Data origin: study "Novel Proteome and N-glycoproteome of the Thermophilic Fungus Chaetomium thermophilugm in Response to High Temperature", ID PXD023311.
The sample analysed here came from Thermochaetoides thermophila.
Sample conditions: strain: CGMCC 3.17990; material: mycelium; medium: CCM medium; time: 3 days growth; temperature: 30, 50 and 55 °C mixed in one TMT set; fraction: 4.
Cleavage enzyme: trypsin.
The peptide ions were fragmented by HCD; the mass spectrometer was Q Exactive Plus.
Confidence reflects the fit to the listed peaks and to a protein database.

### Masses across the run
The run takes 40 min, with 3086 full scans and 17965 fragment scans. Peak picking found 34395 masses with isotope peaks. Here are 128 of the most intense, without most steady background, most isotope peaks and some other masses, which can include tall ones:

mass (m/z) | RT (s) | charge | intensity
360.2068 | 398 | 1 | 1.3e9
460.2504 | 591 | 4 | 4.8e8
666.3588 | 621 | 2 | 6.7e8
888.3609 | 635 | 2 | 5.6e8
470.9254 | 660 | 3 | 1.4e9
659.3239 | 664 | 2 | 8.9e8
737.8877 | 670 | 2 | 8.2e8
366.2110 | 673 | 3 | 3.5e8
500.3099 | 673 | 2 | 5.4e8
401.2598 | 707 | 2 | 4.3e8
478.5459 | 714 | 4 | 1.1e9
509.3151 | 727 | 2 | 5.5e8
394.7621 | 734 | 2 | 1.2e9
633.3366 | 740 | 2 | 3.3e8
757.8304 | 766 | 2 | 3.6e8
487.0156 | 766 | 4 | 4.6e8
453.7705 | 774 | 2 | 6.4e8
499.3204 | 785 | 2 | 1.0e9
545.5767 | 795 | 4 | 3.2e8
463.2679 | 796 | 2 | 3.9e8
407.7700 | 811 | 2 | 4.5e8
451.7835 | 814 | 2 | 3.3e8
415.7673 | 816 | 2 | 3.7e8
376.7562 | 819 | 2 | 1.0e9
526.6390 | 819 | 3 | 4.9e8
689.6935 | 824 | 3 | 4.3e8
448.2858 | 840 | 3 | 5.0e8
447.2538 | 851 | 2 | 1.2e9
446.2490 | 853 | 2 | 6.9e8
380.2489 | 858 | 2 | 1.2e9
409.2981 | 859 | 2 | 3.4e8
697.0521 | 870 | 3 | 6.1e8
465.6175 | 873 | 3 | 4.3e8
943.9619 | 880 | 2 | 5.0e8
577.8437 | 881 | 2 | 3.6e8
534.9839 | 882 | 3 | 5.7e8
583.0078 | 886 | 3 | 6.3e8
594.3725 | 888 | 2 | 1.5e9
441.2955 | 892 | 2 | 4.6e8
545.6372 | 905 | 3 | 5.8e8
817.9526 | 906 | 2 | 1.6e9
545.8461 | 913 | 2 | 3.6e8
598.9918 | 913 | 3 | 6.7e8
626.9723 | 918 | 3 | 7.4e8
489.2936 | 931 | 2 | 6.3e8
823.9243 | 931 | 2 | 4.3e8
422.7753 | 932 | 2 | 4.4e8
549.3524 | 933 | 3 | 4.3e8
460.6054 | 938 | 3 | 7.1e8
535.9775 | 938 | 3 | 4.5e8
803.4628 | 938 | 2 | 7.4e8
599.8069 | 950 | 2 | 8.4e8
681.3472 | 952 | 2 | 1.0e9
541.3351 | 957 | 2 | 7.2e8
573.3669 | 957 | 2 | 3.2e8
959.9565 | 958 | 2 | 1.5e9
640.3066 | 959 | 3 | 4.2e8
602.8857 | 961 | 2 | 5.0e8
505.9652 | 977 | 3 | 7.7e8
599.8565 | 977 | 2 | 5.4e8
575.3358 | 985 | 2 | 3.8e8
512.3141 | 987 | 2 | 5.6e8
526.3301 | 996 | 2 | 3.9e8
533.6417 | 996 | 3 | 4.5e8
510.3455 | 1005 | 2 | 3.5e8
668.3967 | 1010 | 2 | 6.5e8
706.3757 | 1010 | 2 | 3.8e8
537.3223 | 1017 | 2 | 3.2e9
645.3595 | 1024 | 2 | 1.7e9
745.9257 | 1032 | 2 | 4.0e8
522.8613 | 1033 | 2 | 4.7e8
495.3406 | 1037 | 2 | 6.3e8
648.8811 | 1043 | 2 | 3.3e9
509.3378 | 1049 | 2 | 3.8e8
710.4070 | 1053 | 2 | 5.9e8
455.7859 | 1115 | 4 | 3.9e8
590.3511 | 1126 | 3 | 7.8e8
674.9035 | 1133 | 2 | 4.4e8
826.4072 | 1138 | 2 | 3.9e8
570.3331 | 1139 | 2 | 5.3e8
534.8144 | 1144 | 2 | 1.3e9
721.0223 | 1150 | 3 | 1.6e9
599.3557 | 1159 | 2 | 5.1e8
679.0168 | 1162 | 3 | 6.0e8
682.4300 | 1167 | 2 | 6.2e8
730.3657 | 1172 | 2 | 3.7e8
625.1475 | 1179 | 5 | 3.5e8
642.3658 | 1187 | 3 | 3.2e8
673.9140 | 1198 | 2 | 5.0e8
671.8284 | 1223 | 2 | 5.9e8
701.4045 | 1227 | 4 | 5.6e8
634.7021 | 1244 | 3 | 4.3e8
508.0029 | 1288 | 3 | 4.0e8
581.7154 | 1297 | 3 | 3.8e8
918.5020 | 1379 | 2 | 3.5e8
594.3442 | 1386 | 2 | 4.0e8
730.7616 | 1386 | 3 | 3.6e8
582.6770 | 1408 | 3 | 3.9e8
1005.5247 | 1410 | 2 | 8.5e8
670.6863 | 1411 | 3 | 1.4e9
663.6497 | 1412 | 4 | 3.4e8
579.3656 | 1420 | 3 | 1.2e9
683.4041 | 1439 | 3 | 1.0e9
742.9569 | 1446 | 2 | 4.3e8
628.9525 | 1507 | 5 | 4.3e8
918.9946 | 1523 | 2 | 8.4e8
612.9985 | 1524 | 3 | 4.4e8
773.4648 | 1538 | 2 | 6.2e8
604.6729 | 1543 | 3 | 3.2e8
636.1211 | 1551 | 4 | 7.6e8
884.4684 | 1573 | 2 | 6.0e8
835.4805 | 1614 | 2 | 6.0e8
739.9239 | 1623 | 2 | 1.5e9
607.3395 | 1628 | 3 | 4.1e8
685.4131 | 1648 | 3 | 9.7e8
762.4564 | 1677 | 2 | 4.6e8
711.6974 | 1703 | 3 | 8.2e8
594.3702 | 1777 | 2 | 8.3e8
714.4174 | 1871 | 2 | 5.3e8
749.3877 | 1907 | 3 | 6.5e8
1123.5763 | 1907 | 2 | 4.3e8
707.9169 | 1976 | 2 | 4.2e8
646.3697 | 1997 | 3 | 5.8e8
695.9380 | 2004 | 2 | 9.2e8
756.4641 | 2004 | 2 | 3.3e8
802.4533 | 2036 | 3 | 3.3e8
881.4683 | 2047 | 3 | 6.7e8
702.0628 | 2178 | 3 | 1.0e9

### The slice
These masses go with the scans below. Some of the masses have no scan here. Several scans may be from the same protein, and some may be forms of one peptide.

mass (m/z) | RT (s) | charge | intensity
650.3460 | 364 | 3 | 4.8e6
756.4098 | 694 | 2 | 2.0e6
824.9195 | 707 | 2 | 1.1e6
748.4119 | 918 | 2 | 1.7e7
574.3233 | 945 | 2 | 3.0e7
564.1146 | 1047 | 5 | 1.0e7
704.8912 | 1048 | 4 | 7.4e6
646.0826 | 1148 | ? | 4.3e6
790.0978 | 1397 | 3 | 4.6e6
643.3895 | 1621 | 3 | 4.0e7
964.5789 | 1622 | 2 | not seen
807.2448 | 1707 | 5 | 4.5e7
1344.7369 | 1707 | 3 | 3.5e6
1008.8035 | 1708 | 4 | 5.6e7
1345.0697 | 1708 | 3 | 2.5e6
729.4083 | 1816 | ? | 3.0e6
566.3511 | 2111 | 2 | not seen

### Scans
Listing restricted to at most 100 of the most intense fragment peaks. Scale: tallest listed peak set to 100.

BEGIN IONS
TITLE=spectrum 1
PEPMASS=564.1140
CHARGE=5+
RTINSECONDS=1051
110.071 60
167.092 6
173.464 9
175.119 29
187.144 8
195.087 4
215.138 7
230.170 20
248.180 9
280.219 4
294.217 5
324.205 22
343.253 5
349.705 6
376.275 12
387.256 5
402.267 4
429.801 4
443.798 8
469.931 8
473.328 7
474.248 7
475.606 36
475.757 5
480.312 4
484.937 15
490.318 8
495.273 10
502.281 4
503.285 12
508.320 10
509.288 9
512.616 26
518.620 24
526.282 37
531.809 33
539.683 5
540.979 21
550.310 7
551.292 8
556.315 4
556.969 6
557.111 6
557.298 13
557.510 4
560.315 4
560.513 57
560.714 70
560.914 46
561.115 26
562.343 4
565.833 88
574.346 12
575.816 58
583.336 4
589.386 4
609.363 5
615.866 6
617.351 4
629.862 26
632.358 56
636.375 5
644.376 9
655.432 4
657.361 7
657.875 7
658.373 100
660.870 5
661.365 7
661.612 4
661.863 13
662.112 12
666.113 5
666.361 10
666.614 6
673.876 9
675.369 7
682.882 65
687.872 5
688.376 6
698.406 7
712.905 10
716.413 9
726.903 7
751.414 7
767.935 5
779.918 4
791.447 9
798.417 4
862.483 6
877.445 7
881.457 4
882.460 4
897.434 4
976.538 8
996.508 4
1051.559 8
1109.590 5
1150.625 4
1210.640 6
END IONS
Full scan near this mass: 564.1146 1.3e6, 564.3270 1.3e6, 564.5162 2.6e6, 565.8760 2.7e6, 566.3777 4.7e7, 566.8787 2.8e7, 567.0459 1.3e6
Peak annotations:
mz,ion
175.119,y(1)
324.205,y(3) 2+
475.757,y(6) 2+
1051.559,y(7)
526.282,y(7) 2+
1150.625,y(8)
575.816,y(8) 2+
632.358,y(9) 2+
682.882,y(10) 2+
751.414,y(11) 2+
779.918,y(12) 2+
294.217,b(1) 2+
387.256,b(2) 2+
443.798,b(3) 2+
508.320,b(4) 2+
565.833,b(5) 2+
629.862,b(6) 2+
658.373,b(7) 2+
726.903,b(8) 2+
484.937,b(8) 3+
518.620,b(9) 3+
556.315,b(10) 3+
673.876,y(10)-H2O 2+
560.513,prec-H2O 5+
560.714,prec-NH3 5+
167.092,int GH-CO
187.144,int TL-CO
195.087,int GH
215.138,int TL
110.071,imm. H
230.170,intact tag
560.914,prec-NH3 5+ 13C
561.115,prec-NH3 5+ 13C2
Best hit: [TMT6plex]-K[TMT6plex]WLEDQGHTLVTTSDK[TMT6plex]DR
Chance of being right: 0.99

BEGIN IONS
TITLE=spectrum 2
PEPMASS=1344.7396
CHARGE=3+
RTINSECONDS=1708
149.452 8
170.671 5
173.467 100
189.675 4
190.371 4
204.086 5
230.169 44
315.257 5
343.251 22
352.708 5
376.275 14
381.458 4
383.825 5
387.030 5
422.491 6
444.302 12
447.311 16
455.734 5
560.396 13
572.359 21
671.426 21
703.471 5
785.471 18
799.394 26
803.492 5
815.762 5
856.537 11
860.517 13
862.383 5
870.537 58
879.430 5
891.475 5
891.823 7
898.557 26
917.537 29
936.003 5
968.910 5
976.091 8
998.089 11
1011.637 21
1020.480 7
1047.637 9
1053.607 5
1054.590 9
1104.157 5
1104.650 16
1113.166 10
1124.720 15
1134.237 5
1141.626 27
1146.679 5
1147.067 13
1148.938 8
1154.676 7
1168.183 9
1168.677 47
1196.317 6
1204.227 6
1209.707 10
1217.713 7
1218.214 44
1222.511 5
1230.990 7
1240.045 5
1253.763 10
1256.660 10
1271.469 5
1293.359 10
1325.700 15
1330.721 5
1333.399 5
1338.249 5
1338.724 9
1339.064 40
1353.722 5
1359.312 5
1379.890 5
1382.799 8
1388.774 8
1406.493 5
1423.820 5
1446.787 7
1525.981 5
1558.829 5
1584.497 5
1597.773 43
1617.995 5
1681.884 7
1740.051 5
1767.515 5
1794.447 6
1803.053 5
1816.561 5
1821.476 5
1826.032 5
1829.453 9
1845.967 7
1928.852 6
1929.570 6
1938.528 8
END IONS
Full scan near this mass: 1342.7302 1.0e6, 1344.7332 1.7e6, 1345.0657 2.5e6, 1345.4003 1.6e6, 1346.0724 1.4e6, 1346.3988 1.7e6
Peak annotations:
mz,ion
376.275,y(1)
447.311,y(2)
560.396,y(3)
803.492,y(5)
860.517,y(6)
917.537,y(7)
1054.590,y(8)
1141.626,y(9)
1256.660,y(10)
1597.773,y(13)
799.394,y(13) 2+
1147.067,y(20) 2+
1325.700,y(21) 2+
343.251,b(1)
444.302,b(2)
572.359,b(3)
671.426,b(4)
785.471,b(5)
898.557,b(6)
1011.637,b(7)
1124.720,b(8)
1253.763,b(9)
1382.799,b(10)
1740.051,b(11)
870.537,b(11) 2+
998.089,b(14) 2+
1047.637,b(15) 2+
1104.650,b(16) 2+
1168.677,b(17) 2+
1218.214,b(18) 2+
1388.774,b(21) 2+
1558.829,y(25)-H2O 2+
1209.707,b(18)-NH3 2+
315.257,a(1)
1338.724,prec-H2O 3+
1339.064,prec-NH3 3+
230.169,intact tag
Best hit: [TMT6plex]-ITQVNLLLEEK[TMT6plex]PGTVNQVPEDDSHGGGWIAK[TMT6plex]
Chance of being right: 0.99

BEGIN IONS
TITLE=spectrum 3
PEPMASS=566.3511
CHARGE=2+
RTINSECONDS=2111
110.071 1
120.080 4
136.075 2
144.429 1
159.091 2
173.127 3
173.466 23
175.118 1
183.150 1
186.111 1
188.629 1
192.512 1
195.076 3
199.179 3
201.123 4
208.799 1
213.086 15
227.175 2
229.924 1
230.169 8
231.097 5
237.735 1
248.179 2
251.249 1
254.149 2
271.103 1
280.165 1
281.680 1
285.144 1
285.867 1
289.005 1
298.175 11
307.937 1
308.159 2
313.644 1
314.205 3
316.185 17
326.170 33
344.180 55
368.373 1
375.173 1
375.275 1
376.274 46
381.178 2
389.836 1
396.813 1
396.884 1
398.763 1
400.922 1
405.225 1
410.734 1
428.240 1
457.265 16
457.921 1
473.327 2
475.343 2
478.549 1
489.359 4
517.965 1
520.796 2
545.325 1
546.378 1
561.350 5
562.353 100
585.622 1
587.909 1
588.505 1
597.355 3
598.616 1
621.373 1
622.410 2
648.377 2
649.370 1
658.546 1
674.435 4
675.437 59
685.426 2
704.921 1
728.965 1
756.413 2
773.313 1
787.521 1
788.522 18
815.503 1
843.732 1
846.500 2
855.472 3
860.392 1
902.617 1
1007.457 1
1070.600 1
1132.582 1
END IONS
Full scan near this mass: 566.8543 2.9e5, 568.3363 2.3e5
Peak annotations:
mz,ion
376.274,y(1)
562.353,y(2)
675.437,y(3)
788.522,y(4)
231.097,b(2)
344.180,b(3)
457.265,b(4)
545.325,y(2)-NH3
213.086,b(2)-H2O
326.170,b(3)-H2O
316.185,a(3)
173.127,int SL-CO
199.179,int LL-CO
201.123,int SL
227.175,int LL
314.205,int SLL
159.091,imm. W
230.169,intact tag
Best hit: [Acetyl]-TSLLIWK[TMT6plex]
Chance of being right: 0.98

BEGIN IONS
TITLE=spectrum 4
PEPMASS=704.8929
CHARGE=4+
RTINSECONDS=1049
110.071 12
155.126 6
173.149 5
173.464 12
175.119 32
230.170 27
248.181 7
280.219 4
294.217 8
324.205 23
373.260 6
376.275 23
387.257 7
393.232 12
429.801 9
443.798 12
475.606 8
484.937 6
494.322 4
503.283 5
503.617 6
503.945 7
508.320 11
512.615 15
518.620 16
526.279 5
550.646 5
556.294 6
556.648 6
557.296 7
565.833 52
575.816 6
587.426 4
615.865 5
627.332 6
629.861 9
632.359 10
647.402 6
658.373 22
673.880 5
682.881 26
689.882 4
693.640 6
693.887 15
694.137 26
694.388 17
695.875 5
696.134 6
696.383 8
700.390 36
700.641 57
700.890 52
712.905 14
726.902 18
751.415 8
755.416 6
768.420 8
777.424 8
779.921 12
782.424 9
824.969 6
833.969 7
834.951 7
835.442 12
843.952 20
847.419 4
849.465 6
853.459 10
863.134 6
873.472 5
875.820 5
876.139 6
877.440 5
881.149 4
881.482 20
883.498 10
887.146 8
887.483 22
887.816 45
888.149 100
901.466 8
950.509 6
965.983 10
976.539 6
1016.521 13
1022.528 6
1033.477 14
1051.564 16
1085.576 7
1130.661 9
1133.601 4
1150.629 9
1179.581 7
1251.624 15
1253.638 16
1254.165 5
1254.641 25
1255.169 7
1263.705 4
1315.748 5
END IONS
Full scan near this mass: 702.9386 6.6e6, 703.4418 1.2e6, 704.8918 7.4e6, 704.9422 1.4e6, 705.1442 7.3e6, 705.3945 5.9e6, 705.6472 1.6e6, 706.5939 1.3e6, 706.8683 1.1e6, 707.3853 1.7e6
The same neutral mass as scan 1, in a different charge state and at about the same time. Shared peaks include scan 1's y(7), y(7) 2+, y(8), y(8) 2+, y(9) 2+, y(10) 2+, y(11) 2+ and y(12) 2+.
Peak annotations:
mz,ion
175.119,y(1)
647.402,y(3)
324.205,y(3) 2+
849.465,y(5)
950.509,y(6)
1051.564,y(7)
526.279,y(7) 2+
1150.629,y(8)
575.816,y(8) 2+
1263.705,y(9)
632.359,y(9) 2+
682.881,y(10) 2+
751.415,y(11) 2+
779.921,y(12) 2+
843.952,y(13) 2+
901.466,y(14) 2+
965.983,y(15) 2+
1022.528,y(16) 2+
587.426,b(1)
294.217,b(1) 2+
387.257,b(2) 2+
443.798,b(3) 2+
508.320,b(4) 2+
1130.661,b(5)
565.833,b(5) 2+
629.861,b(6) 2+
1315.748,b(7)
658.373,b(7) 2+
726.902,b(8) 2+
484.937,b(8) 3+
777.424,b(9) 2+
518.620,b(9) 3+
833.969,b(10) 2+
883.498,b(11) 2+
1085.576,b(15) 2+
881.482,b(17) 3+
1133.601,y(8)-NH3
673.880,y(10)-H2O 2+
834.951,y(13)-H2O 2+
835.442,y(13)-NH3 2+
768.420,b(9)-H2O 2+
824.969,b(10)-H2O 2+
700.390,prec-H2O 4+
700.641,prec-NH3 4+
110.071,imm. H
230.170,intact tag
700.890,prec-NH3 4+ 13C
Best hit: [TMT6plex]-K[TMT6plex]WLEDQGHTLVTTSDK[TMT6plex]DR
Chance of being right: 0.99
Probable second peptide in the scan: [TMT6plex]-YYAGYADK[TMT6plex]/2 at m/z 704.88, with y(1) 376.275, b(2) 556.294, b(3) 627.332, y(5) 782.424, b(5) 847.419, y(6) 853.459, y(7) 1016.521, b(7) 1033.477

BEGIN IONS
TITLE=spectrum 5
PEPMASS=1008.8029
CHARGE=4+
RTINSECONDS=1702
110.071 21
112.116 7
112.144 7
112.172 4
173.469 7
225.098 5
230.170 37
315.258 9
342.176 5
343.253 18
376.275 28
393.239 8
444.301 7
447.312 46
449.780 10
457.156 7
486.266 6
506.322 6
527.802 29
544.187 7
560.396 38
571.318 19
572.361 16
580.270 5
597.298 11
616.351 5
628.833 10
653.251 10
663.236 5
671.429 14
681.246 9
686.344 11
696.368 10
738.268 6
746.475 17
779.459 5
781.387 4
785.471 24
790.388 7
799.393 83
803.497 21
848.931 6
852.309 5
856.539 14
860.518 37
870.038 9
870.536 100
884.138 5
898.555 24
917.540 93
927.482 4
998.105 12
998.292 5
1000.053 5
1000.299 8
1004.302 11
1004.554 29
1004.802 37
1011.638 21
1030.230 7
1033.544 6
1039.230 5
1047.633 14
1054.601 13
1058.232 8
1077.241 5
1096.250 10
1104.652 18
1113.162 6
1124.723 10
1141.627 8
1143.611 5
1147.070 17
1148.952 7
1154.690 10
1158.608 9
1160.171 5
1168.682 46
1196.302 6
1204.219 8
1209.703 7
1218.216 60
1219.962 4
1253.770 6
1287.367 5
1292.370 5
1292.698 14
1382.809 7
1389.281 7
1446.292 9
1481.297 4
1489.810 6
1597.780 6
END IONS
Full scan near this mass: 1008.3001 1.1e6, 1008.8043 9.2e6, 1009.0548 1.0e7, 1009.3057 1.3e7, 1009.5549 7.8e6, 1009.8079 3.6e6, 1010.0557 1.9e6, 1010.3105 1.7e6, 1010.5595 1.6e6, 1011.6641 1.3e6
Same neutral mass as scan 2, at another charge and at about the same time. Recurring here: scan 2's y(5), y(6), y(7), y(8), y(9), y(13), y(13) 2+ and y(20) 2+.
Peak annotations:
mz,ion
376.275,y(1)
447.312,y(2)
560.396,y(3)
746.475,y(4)
803.497,y(5)
860.518,y(6)
917.540,y(7)
1054.601,y(8)
527.802,y(8) 2+
1141.627,y(9)
571.318,y(9) 2+
628.833,y(10) 2+
686.344,y(11) 2+
1597.780,y(13)
799.393,y(13) 2+
848.931,y(14) 2+
1147.070,y(20) 2+
884.138,y(21) 3+
343.253,b(1)
444.301,b(2)
572.361,b(3)
671.429,b(4)
785.471,b(5)
898.555,b(6)
1011.638,b(7)
1124.723,b(8)
1253.770,b(9)
1382.809,b(10)
870.536,b(11) 2+
998.105,b(14) 2+
1047.633,b(15) 2+
1104.652,b(16) 2+
1168.682,b(17) 2+
1218.216,b(18) 2+
1446.292,b(22) 2+
1489.810,b(23) 2+
1039.230,b(24) 3+
1058.232,b(25) 3+
1077.241,b(26) 3+
1096.250,b(27) 3+
790.388,y(13)-H2O 2+
1160.171,b(17)-NH3 2+
1209.703,b(18)-NH3 2+
1481.297,b(23)-NH3 2+
315.258,a(1)
1004.302,prec-H2O 4+
1004.554,prec-NH3 4+
225.098,int SH
342.176,int QVN
457.156,int PEDD
544.187,int PEDDS
597.298,int PGTVNQ
616.351,int EEK[TMT6plex]
681.246,int PEDDSH
110.071,imm. H
230.170,intact tag
1004.802,prec-NH3 4+ 13C
Best hit: [TMT6plex]-ITQVNLLLEEK[TMT6plex]PGTVNQVPEDDSHGGGWIAK[TMT6plex]
Chance of being right: 0.99

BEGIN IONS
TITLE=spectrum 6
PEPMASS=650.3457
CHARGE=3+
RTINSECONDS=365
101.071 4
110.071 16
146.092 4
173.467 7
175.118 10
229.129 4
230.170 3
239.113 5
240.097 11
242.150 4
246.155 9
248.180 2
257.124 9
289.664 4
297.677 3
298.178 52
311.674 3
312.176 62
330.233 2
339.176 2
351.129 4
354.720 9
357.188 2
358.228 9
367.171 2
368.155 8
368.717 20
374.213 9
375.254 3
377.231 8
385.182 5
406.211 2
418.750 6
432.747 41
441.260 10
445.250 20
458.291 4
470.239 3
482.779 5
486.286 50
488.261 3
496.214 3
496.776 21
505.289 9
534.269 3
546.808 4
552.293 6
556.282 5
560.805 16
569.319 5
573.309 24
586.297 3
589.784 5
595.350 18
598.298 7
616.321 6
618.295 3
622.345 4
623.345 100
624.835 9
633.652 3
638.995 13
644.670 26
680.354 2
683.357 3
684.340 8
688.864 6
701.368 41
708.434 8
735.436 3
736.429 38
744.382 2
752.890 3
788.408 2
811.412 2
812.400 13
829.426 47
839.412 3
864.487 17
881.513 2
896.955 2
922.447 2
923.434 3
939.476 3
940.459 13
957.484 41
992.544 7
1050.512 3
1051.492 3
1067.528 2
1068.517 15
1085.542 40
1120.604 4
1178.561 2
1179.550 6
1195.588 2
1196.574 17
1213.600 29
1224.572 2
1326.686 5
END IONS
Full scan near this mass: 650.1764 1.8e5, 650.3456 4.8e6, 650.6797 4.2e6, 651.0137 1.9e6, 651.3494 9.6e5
Peak annotations:
mz,ion
175.118,y(1)
246.155,y(2)
374.213,y(3)
445.250,y(4)
573.309,y(5)
701.368,y(6)
829.426,y(7)
957.484,y(8)
1085.542,y(9)
1213.600,y(10)
1326.686,y(11)
358.228,b(1)
486.286,b(2)
623.345,b(3)
312.176,b(3) 2+
736.429,b(4)
368.717,b(4) 2+
864.487,b(5)
432.747,b(5) 2+
992.544,b(6)
496.776,b(6) 2+
1120.604,b(7)
560.805,b(7) 2+
624.835,b(8) 2+
688.864,b(9) 2+
752.890,b(10) 2+
788.408,b(11) 2+
229.129,y(2)-NH3
357.188,y(3)-NH3
556.282,y(5)-NH3
684.340,y(6)-NH3
812.400,y(7)-NH3
940.459,y(8)-NH3
1068.517,y(9)-NH3
1196.574,y(10)-NH3
488.261,b(6)-NH3 2+
552.293,b(7)-NH3 2+
616.321,b(8)-NH3 2+
680.354,b(9)-NH3 2+
744.382,b(10)-NH3 2+
330.233,a(1)
458.291,a(2)
595.350,a(3)
708.434,a(4)
644.670,prec-NH3 3+
242.150,int IQ
257.124,int QQ
385.182,int QQQ
101.071,imm. Q
110.071,imm. H
230.170,intact tag
Best hit: [TMT6plex]-QQHIQQQQQQAQAR
Chance of being right: 0.99

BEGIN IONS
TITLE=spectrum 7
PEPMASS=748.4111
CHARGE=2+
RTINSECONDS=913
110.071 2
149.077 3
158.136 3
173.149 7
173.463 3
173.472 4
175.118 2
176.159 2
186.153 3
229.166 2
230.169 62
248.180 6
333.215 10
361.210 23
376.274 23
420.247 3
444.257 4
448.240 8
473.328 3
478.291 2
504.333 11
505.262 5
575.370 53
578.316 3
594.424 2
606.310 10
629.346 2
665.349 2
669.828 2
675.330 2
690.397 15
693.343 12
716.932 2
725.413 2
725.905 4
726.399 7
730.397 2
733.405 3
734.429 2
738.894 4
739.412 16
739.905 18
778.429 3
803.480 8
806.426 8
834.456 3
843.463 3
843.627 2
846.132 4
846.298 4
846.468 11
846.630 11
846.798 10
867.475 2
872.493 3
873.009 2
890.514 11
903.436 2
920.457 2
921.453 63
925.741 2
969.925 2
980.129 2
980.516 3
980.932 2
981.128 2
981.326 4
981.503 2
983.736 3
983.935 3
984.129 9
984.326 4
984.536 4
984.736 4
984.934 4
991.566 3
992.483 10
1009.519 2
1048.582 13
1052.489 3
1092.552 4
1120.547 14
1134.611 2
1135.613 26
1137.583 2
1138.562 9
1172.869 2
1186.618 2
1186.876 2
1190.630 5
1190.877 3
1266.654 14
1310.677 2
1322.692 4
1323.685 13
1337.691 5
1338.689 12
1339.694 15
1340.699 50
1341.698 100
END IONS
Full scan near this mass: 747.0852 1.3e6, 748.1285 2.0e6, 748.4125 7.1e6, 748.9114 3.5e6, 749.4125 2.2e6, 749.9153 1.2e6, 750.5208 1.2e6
Peak annotations:
mz,ion
376.274,y(1)
504.333,y(2)
575.370,y(3)
690.397,y(4)
803.480,y(5)
890.514,y(6)
991.566,y(7)
1048.582,y(8)
1135.613,y(9)
361.210,b(1)
448.240,b(2)
505.262,b(3)
606.310,b(4)
693.343,b(5)
806.426,b(6)
921.453,b(7)
992.483,b(8)
1120.547,b(9)
675.330,b(5)-H2O
903.436,b(7)-H2O
333.215,a(1)
420.247,a(2)
578.316,a(4)
665.349,a(5)
778.429,a(6)
1092.552,a(9)
739.412,prec-H2O 2+
739.905,prec-NH3 2+
230.169,intact tag
Best hit: [TMT6plex]-MSGTSLDAQK[TMT6plex]
Chance of being right: 0.99

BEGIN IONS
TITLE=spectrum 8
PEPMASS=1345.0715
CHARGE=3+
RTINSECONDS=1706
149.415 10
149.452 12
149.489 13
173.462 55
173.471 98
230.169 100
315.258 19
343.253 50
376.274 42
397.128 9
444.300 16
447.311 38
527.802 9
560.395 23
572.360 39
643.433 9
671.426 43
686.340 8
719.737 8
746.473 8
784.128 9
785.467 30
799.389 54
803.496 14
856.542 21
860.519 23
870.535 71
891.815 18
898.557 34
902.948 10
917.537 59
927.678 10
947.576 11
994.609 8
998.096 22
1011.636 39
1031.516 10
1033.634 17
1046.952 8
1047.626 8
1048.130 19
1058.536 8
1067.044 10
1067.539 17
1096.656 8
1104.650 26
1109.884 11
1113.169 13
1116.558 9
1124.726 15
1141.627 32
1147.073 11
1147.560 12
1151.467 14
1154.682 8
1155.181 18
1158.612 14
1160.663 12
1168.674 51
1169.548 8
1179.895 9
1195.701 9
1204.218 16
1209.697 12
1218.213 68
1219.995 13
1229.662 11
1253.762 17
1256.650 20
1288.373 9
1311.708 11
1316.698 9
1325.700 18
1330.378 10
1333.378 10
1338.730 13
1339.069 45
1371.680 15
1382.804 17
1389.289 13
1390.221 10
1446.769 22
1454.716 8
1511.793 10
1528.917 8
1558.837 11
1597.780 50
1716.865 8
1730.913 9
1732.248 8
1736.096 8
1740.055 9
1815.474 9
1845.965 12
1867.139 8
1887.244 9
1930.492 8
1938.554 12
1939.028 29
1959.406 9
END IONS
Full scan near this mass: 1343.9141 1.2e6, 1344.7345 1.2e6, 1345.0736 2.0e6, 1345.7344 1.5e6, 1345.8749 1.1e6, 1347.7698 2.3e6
Peak annotations:
mz,ion
376.274,y(1)
447.311,y(2)
560.395,y(3)
746.473,y(4)
803.496,y(5)
860.519,y(6)
917.537,y(7)
527.802,y(8) 2+
1141.627,y(9)
1256.650,y(10)
1371.680,y(11)
686.340,y(11) 2+
1597.780,y(13)
799.389,y(13) 2+
1147.073,y(20) 2+
1325.700,y(21) 2+
1390.221,y(22) 2+
1730.913,y(28) 2+
343.253,b(1)
444.300,b(2)
572.360,b(3)
671.426,b(4)
785.467,b(5)
898.557,b(6)
1011.636,b(7)
1124.726,b(8)
1253.762,b(9)
1382.804,b(10)
1740.055,b(11)
870.535,b(11) 2+
947.576,b(13) 2+
998.096,b(14) 2+
1047.626,b(15) 2+
1104.650,b(16) 2+
1168.674,b(17) 2+
1218.213,b(18) 2+
1316.698,y(21)-H2O 2+
994.609,b(7)-NH3
1209.697,b(18)-NH3 2+
315.258,a(1)
643.433,a(4)
1338.730,prec-H2O 3+
1339.069,prec-NH3 3+
230.169,intact tag
1048.130,b(15) 2+ 13C
Best hit: [TMT6plex]-ITQVNLLLEEK[TMT6plex]PGTVNQVPEDDSHGGGWIAK[TMT6plex] at M+1
Chance of being right: 0.99

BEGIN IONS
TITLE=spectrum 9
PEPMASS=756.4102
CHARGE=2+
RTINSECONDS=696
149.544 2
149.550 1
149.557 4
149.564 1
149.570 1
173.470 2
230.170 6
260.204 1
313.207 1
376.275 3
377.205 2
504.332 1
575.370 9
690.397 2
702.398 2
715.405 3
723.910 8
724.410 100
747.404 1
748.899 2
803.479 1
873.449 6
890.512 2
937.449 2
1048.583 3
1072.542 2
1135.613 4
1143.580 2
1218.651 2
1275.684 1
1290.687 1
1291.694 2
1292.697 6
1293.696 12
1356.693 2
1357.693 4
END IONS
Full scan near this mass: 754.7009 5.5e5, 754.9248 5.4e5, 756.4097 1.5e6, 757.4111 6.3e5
Relative to scan 7, the neutral mass is about 16.00 Da heavier. Shared peaks include scan 7's y(1), y(2), y(3), y(4), y(5), y(6), y(8) and y(9). Moved by the same mass: scan 7's b(1) to 377.205, b(7) to 937.449.
Peak annotations:
mz,ion
376.275,y(1)
504.332,y(2)
575.370,y(3)
690.397,y(4)
803.479,y(5)
890.512,y(6)
1048.583,y(8)
1135.613,y(9)
377.205,b(1)
937.449,b(7)
873.449,b(7)-CH4SO
1072.542,b(9)-CH4SO
724.410,prec-CH4SO 2+
747.404,prec-H2O 2+
230.170,intact tag
Best hit: [TMT6plex]-M[Oxidation]SGTSLDAQK[TMT6plex]
Chance of being right: 0.90

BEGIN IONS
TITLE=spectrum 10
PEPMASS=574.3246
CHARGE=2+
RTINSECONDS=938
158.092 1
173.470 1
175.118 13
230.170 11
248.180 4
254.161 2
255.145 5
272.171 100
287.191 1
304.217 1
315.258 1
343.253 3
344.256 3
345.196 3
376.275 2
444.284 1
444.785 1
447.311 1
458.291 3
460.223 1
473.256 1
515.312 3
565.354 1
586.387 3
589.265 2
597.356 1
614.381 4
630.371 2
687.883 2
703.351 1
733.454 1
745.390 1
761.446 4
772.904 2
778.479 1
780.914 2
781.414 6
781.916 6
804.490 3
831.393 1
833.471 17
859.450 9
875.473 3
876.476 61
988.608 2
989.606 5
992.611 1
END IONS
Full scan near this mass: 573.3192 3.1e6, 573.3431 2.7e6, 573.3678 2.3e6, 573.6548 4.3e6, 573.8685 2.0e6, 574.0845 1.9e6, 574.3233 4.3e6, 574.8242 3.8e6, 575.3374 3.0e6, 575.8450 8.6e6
Peak annotations: no ion series assigned
Best hit: none found

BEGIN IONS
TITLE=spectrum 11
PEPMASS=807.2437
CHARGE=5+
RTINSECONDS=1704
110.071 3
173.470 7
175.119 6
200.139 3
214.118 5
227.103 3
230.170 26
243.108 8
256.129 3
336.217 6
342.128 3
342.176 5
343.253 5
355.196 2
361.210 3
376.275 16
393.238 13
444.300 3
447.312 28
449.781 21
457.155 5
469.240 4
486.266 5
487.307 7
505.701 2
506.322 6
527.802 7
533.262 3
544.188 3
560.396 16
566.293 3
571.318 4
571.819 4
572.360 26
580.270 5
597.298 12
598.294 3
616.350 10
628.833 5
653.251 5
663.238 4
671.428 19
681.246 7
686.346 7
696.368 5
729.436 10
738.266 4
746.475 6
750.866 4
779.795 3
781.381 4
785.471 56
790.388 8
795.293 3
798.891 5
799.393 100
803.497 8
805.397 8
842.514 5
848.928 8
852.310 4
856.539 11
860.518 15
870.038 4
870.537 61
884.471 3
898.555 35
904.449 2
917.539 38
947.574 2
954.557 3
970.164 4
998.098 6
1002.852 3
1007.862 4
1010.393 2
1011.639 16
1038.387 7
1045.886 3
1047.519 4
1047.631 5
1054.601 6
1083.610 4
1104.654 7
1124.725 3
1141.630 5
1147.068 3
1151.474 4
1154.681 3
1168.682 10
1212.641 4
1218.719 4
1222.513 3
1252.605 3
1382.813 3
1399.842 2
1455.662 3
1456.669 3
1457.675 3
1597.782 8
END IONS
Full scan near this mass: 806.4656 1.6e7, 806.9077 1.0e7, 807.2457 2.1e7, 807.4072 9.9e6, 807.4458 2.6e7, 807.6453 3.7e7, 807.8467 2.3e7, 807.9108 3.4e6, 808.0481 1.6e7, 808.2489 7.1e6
The same neutral mass as scan 5, in a different charge state and at about the same time. Recurring here: scan 5's y(9), y(9) 2+, y(10) 2+, y(11) 2+, y(13), y(13) 2+, y(14) 2+ and y(20) 2+.
Peak annotations:
mz,ion
376.275,y(1)
447.312,y(2)
560.396,y(3)
746.475,y(4)
803.497,y(5)
860.518,y(6)
917.539,y(7)
1054.601,y(8)
527.802,y(8) 2+
1141.630,y(9)
571.318,y(9) 2+
628.833,y(10) 2+
686.346,y(11) 2+
750.866,y(12) 2+
1597.782,y(13)
799.393,y(13) 2+
533.262,y(13) 3+
848.928,y(14) 2+
566.293,y(14) 3+
1147.068,y(20) 2+
970.164,y(23) 3+
1007.862,y(24) 3+
343.253,b(1)
444.300,b(2)
572.360,b(3)
671.428,b(4)
785.471,b(5)
898.555,b(6)
1011.639,b(7)
1124.725,b(8)
1382.813,b(10)
870.537,b(11) 2+
947.574,b(13) 2+
998.098,b(14) 2+
1047.631,b(15) 2+
1104.654,b(16) 2+
1168.682,b(17) 2+
790.388,y(13)-H2O 2+
904.449,y(15)-NH3 2+
214.118,int VN
227.103,int PE
243.108,int NQ
256.129,int PGT
342.128,int PED
342.176,int QVN
355.196,int PGTV
457.155,int PEDD
469.240,int PGTVN
487.307,int EK[TMT6plex]
544.188,int PEDDS
597.298,int PGTVNQ
616.350,int EEK[TMT6plex]
681.246,int PEDDSH
729.436,int LEEK[TMT6plex]
110.071,imm. H
230.170,intact tag
571.819,y(9) 2+ 13C
Best hit: [TMT6plex]-ITQVNLLLEEK[TMT6plex]PGTVNQVPEDDSHGGGWIAK[TMT6plex]
Chance of being right: 0.99

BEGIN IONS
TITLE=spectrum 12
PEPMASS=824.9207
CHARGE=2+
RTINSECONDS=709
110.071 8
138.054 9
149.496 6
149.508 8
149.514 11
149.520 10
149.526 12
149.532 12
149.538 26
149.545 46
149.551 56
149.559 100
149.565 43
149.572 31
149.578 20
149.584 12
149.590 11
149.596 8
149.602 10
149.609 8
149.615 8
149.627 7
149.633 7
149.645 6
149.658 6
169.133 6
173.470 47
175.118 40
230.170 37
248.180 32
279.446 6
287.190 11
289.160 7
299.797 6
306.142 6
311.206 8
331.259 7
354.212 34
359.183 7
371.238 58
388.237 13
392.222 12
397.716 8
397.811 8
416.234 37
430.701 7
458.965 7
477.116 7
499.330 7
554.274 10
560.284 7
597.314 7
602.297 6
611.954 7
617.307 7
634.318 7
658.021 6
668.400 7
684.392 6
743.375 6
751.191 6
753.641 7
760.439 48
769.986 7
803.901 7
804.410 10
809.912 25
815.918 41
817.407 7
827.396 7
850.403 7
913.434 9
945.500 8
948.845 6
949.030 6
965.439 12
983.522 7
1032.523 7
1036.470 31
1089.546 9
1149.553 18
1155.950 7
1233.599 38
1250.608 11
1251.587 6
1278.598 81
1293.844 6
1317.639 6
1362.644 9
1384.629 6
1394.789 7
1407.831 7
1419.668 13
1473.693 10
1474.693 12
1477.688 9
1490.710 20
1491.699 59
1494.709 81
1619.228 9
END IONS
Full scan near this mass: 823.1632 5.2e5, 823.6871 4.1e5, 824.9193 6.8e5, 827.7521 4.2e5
Peak annotations:
mz,ion
175.118,y(1)
371.238,y(3)
684.392,y(6)
945.500,y(9)
1032.523,y(10)
1089.546,y(11)
1233.599,y(13)
1362.644,y(14)
287.190,b(1)
416.234,b(2)
560.284,b(4)
617.307,b(5)
965.439,b(9)
1036.470,b(10)
1149.553,b(11)
1278.598,b(12)
354.212,y(3)-NH3
388.237,a(2)
1250.608,a(12)
815.918,prec-H2O 2+
230.170,intact tag
Best hit: [TMT6plex]-GEGSGSSSSALEPVR
Chance of being right: 0.99

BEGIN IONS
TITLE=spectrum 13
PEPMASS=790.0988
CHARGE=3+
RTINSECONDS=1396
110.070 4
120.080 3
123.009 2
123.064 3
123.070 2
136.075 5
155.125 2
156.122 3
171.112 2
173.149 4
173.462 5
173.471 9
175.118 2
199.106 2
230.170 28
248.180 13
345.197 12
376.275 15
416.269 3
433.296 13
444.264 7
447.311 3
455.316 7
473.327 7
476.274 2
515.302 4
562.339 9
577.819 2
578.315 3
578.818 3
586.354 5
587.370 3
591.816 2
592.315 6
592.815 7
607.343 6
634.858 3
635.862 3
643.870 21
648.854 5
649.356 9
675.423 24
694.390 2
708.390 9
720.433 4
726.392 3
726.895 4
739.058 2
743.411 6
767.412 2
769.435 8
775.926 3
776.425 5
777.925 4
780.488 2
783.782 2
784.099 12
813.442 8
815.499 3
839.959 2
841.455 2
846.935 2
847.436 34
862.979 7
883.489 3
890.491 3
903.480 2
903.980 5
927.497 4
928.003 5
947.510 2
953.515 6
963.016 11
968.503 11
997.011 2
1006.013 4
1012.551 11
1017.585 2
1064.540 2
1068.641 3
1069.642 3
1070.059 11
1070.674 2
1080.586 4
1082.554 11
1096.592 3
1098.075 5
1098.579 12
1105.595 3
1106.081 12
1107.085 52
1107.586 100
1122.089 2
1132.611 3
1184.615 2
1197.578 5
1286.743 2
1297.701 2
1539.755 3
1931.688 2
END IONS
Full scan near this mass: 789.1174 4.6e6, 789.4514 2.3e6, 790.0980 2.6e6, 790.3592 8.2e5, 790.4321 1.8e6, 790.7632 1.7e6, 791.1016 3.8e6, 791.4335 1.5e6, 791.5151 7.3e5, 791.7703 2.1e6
Peak annotations:
mz,ion
376.275,y(1)
433.296,y(2)
562.339,y(3)
675.423,y(4)
953.515,y(6)
1082.554,y(7)
1197.578,y(8)
777.925,y(9) 2+
813.442,y(10) 2+
862.979,y(11) 2+
927.497,y(12) 2+
963.016,y(13) 2+
1012.551,y(14) 2+
345.197,b(1)
444.264,b(2)
515.302,b(3)
743.411,b(5)
586.354,b(7) 2+
1286.743,b(8)
643.870,b(8) 2+
708.390,b(9) 2+
847.436,b(11) 2+
903.980,b(12) 2+
968.503,b(13) 2+
997.011,b(14) 2+
1064.540,y(7)-H2O
416.269,a(2)
784.099,prec-H2O 3+
136.075,imm. Y
230.170,intact tag
928.003,y(12) 2+ 13C
Best hit: [TMT6plex]-DVAEVAK[TMT6plex]DEYDLEGK[TMT6plex]
Chance of being right: 0.99

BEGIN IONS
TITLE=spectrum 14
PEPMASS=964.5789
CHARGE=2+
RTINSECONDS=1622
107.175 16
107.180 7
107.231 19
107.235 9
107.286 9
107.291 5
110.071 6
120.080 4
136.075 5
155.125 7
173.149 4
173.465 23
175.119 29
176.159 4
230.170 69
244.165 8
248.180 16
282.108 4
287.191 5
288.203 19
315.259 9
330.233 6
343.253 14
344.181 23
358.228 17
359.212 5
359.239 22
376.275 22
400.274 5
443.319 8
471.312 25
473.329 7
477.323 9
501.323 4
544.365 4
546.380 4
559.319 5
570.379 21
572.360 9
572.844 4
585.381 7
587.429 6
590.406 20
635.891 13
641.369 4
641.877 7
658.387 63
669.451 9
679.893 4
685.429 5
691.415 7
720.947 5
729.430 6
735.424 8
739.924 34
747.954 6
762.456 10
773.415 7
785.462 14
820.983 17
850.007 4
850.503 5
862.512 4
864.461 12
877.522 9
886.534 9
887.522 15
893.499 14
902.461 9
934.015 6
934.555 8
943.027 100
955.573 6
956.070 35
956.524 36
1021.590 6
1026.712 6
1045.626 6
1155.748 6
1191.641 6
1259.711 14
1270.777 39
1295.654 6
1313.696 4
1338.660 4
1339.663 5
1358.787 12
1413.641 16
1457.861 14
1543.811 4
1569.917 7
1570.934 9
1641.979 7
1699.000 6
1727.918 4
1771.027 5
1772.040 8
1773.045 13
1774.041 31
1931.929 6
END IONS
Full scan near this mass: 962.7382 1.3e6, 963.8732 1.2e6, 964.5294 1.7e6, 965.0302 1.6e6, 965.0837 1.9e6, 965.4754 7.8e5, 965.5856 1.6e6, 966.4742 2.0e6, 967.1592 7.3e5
Peak annotations:
mz,ion
175.119,y(1)
288.203,y(2)
359.239,y(3)
559.319,y(5)
658.387,y(6)
773.415,y(7)
902.461,y(8)
1259.711,y(9)
1358.787,y(10)
679.893,y(10) 2+
1457.861,y(11)
729.430,y(11) 2+
1570.934,y(12)
1641.979,y(13)
287.191,b(1)
358.228,b(2)
471.312,b(3)
570.379,b(4)
669.451,b(5)
1026.712,b(6)
1155.748,b(7)
1270.777,b(8)
635.891,b(8) 2+
685.429,b(9) 2+
720.947,b(10) 2+
1569.917,b(11)
785.462,b(11) 2+
820.983,b(12) 2+
877.522,b(13) 2+
330.233,a(2)
443.319,a(3)
955.573,prec-H2O 2+
956.070,prec-NH3 2+
230.170,intact tag
Best hit: [TMT6plex]-GAIVVK[TMT6plex]EDVAEALR
Chance of being right: 0.99

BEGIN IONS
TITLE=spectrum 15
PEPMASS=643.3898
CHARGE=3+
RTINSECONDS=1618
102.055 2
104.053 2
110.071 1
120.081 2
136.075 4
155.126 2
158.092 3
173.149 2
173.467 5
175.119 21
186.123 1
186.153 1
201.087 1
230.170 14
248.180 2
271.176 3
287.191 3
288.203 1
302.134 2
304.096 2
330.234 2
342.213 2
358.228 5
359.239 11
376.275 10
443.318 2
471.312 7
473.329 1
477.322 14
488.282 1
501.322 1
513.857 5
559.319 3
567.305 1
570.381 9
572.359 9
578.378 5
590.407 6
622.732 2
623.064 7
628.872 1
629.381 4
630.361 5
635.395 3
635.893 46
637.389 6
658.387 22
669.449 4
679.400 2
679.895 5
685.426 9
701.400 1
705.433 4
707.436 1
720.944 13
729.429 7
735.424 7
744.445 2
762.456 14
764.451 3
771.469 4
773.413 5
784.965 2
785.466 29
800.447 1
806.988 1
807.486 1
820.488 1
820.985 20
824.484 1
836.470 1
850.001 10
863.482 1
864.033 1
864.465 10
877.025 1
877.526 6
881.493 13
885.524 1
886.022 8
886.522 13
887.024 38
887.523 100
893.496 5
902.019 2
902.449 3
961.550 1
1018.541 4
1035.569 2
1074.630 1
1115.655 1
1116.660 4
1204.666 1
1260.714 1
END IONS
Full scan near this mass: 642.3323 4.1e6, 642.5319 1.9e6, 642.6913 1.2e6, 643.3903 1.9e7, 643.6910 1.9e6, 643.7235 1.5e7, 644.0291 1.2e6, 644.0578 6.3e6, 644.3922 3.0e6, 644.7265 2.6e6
Same neutral mass as scan 14, in a different charge state and at about the same time. Recurring here: scan 14's y(2), y(3), y(5), y(6), y(7), y(8), y(10) 2+ and y(11) 2+.
Peak annotations:
mz,ion
175.119,y(1)
288.203,y(2)
359.239,y(3)
488.282,y(4)
559.319,y(5)
658.387,y(6)
773.413,y(7)
902.449,y(8)
630.361,y(9) 2+
679.895,y(10) 2+
729.429,y(11) 2+
287.191,b(1)
358.228,b(2)
471.312,b(3)
570.381,b(4)
669.449,b(5)
513.857,b(6) 2+
578.378,b(7) 2+
635.893,b(8) 2+
685.426,b(9) 2+
720.944,b(10) 2+
785.466,b(11) 2+
820.985,b(12) 2+
877.526,b(13) 2+
158.092,y(1)-NH3
271.176,y(2)-NH3
342.213,y(3)-NH3
330.234,a(2)
443.318,a(3)
637.389,prec-H2O 3+
201.087,int AE
701.400,int VK[TMT6plex]ED
102.055,imm. E
230.170,intact tag
Best hit: [TMT6plex]-GAIVVK[TMT6plex]EDVAEALR
Chance of being right: 0.99

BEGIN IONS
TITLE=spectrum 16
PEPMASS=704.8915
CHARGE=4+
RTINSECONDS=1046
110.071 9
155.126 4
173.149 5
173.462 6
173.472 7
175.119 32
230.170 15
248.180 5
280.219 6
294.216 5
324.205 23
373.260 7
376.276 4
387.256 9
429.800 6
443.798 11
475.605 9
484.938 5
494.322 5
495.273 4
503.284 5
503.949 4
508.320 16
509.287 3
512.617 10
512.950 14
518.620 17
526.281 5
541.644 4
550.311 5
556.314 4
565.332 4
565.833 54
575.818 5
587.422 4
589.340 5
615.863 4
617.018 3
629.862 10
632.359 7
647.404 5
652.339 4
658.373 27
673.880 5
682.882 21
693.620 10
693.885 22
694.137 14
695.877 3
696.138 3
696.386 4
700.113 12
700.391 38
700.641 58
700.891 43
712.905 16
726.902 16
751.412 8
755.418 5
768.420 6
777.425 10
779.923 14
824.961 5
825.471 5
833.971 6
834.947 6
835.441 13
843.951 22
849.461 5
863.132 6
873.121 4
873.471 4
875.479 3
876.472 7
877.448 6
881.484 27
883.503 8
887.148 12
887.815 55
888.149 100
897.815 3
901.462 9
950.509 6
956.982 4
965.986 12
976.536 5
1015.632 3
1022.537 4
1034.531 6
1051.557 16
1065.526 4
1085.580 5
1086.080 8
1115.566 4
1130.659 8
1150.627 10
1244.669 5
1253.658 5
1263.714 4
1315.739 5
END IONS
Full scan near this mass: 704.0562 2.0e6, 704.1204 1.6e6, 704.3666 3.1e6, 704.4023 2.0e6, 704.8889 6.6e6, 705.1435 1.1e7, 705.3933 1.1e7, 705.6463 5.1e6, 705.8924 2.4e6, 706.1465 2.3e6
The same neutral mass as scan 1, in a different charge state and at about the same time. Recurring here: that scan's y(7), y(7) 2+, y(8), y(8) 2+, y(9) 2+, y(10) 2+, y(11) 2+ and y(12) 2+.
Peak annotations:
mz,ion
175.119,y(1)
647.404,y(3)
324.205,y(3) 2+
849.461,y(5)
950.509,y(6)
1051.557,y(7)
526.281,y(7) 2+
1150.627,y(8)
575.818,y(8) 2+
1263.714,y(9)
632.359,y(9) 2+
682.882,y(10) 2+
751.412,y(11) 2+
779.923,y(12) 2+
843.951,y(13) 2+
901.462,y(14) 2+
965.986,y(15) 2+
1115.566,y(17) 2+
587.422,b(1)
294.216,b(1) 2+
387.256,b(2) 2+
443.798,b(3) 2+
1015.632,b(4)
508.320,b(4) 2+
1130.659,b(5)
565.833,b(5) 2+
629.862,b(6) 2+
1315.739,b(7)
658.373,b(7) 2+
726.902,b(8) 2+
484.938,b(8) 3+
777.425,b(9) 2+
518.620,b(9) 3+
833.971,b(10) 2+
556.314,b(10) 3+
883.503,b(11) 2+
589.340,b(11) 3+
1085.580,b(15) 2+
881.484,b(17) 3+
1034.531,y(7)-NH3
673.880,y(10)-H2O 2+
834.947,y(13)-H2O 2+
835.441,y(13)-NH3 2+
956.982,y(15)-H2O 2+
768.420,b(9)-H2O 2+
824.961,b(10)-H2O 2+
700.391,prec-H2O 4+
700.641,prec-NH3 4+
110.071,imm. H
230.170,intact tag
700.891,prec-NH3 4+ 13C
1086.080,b(15) 2+ 13C
Best hit: [TMT6plex]-K[TMT6plex]WLEDQGHTLVTTSDK[TMT6plex]DR
Chance of being right: 0.99

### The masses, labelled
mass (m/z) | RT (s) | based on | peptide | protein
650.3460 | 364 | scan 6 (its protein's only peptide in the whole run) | [TMT6plex]-QQHIQQQQQQAQAR | Putative specific RNA polymerase II transcription factor (G0SA66) (rests on one peptide)
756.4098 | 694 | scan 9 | [TMT6plex]-M[Oxidation]SGTSLDAQK[TMT6plex] | FDH
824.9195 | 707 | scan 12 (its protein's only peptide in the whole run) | [TMT6plex]-GEGSGSSSSALEPVR | 1-phosphatidylinositol-3-phosphate 5-kinase (G0SCU0) (rests on one peptide)
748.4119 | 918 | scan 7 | [TMT6plex]-MSGTSLDAQK[TMT6plex] | FDH
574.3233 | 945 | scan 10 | no label | -
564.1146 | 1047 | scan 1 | [TMT6plex]-K[TMT6plex]WLEDQGHTLVTTSDK[TMT6plex]DR | FDH
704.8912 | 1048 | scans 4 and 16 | [TMT6plex]-K[TMT6plex]WLEDQGHTLVTTSDK[TMT6plex]DR | FDH
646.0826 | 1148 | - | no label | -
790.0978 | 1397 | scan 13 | [TMT6plex]-DVAEVAK[TMT6plex]DEYDLEGK[TMT6plex] | FDH
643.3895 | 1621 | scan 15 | [TMT6plex]-GAIVVK[TMT6plex]EDVAEALR | FDH
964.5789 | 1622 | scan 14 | [TMT6plex]-GAIVVK[TMT6plex]EDVAEALR | FDH
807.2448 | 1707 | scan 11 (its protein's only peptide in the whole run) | [TMT6plex]-ITQVNLLLEEK[TMT6plex]PGTVNQVPEDDSHGGGWIAK[TMT6plex] | Glycine cleavage system H protein (G0S787) (rests on one peptide)
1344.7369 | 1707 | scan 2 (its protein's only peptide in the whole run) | [TMT6plex]-ITQVNLLLEEK[TMT6plex]PGTVNQVPEDDSHGGGWIAK[TMT6plex] | Glycine cleavage system H protein (G0S787) (rests on one peptide)
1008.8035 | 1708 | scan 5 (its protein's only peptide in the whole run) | [TMT6plex]-ITQVNLLLEEK[TMT6plex]PGTVNQVPEDDSHGGGWIAK[TMT6plex] | Glycine cleavage system H protein (G0S787) (rests on one peptide)
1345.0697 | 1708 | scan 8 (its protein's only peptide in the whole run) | [TMT6plex]-ITQVNLLLEEK[TMT6plex]PGTVNQVPEDDSHGGGWIAK[TMT6plex] at M+1 | Glycine cleavage system H protein (G0S787) (rests on one peptide)
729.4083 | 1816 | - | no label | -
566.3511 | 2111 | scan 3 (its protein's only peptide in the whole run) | [Acetyl]-TSLLIWK[TMT6plex] | Uncharacterized protein (G0SBG2) (rests on one peptide)

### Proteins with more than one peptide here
- Scans 1, 4, 7, 9, 13, 14, 15 and 16: 4 peptides of Formate dehydrogenase (FDH, G0SGU4, Chaetomium thermophilum). These scans cover residues 33-50, 152-166, 260-273 and 313-322 of its 370 residues.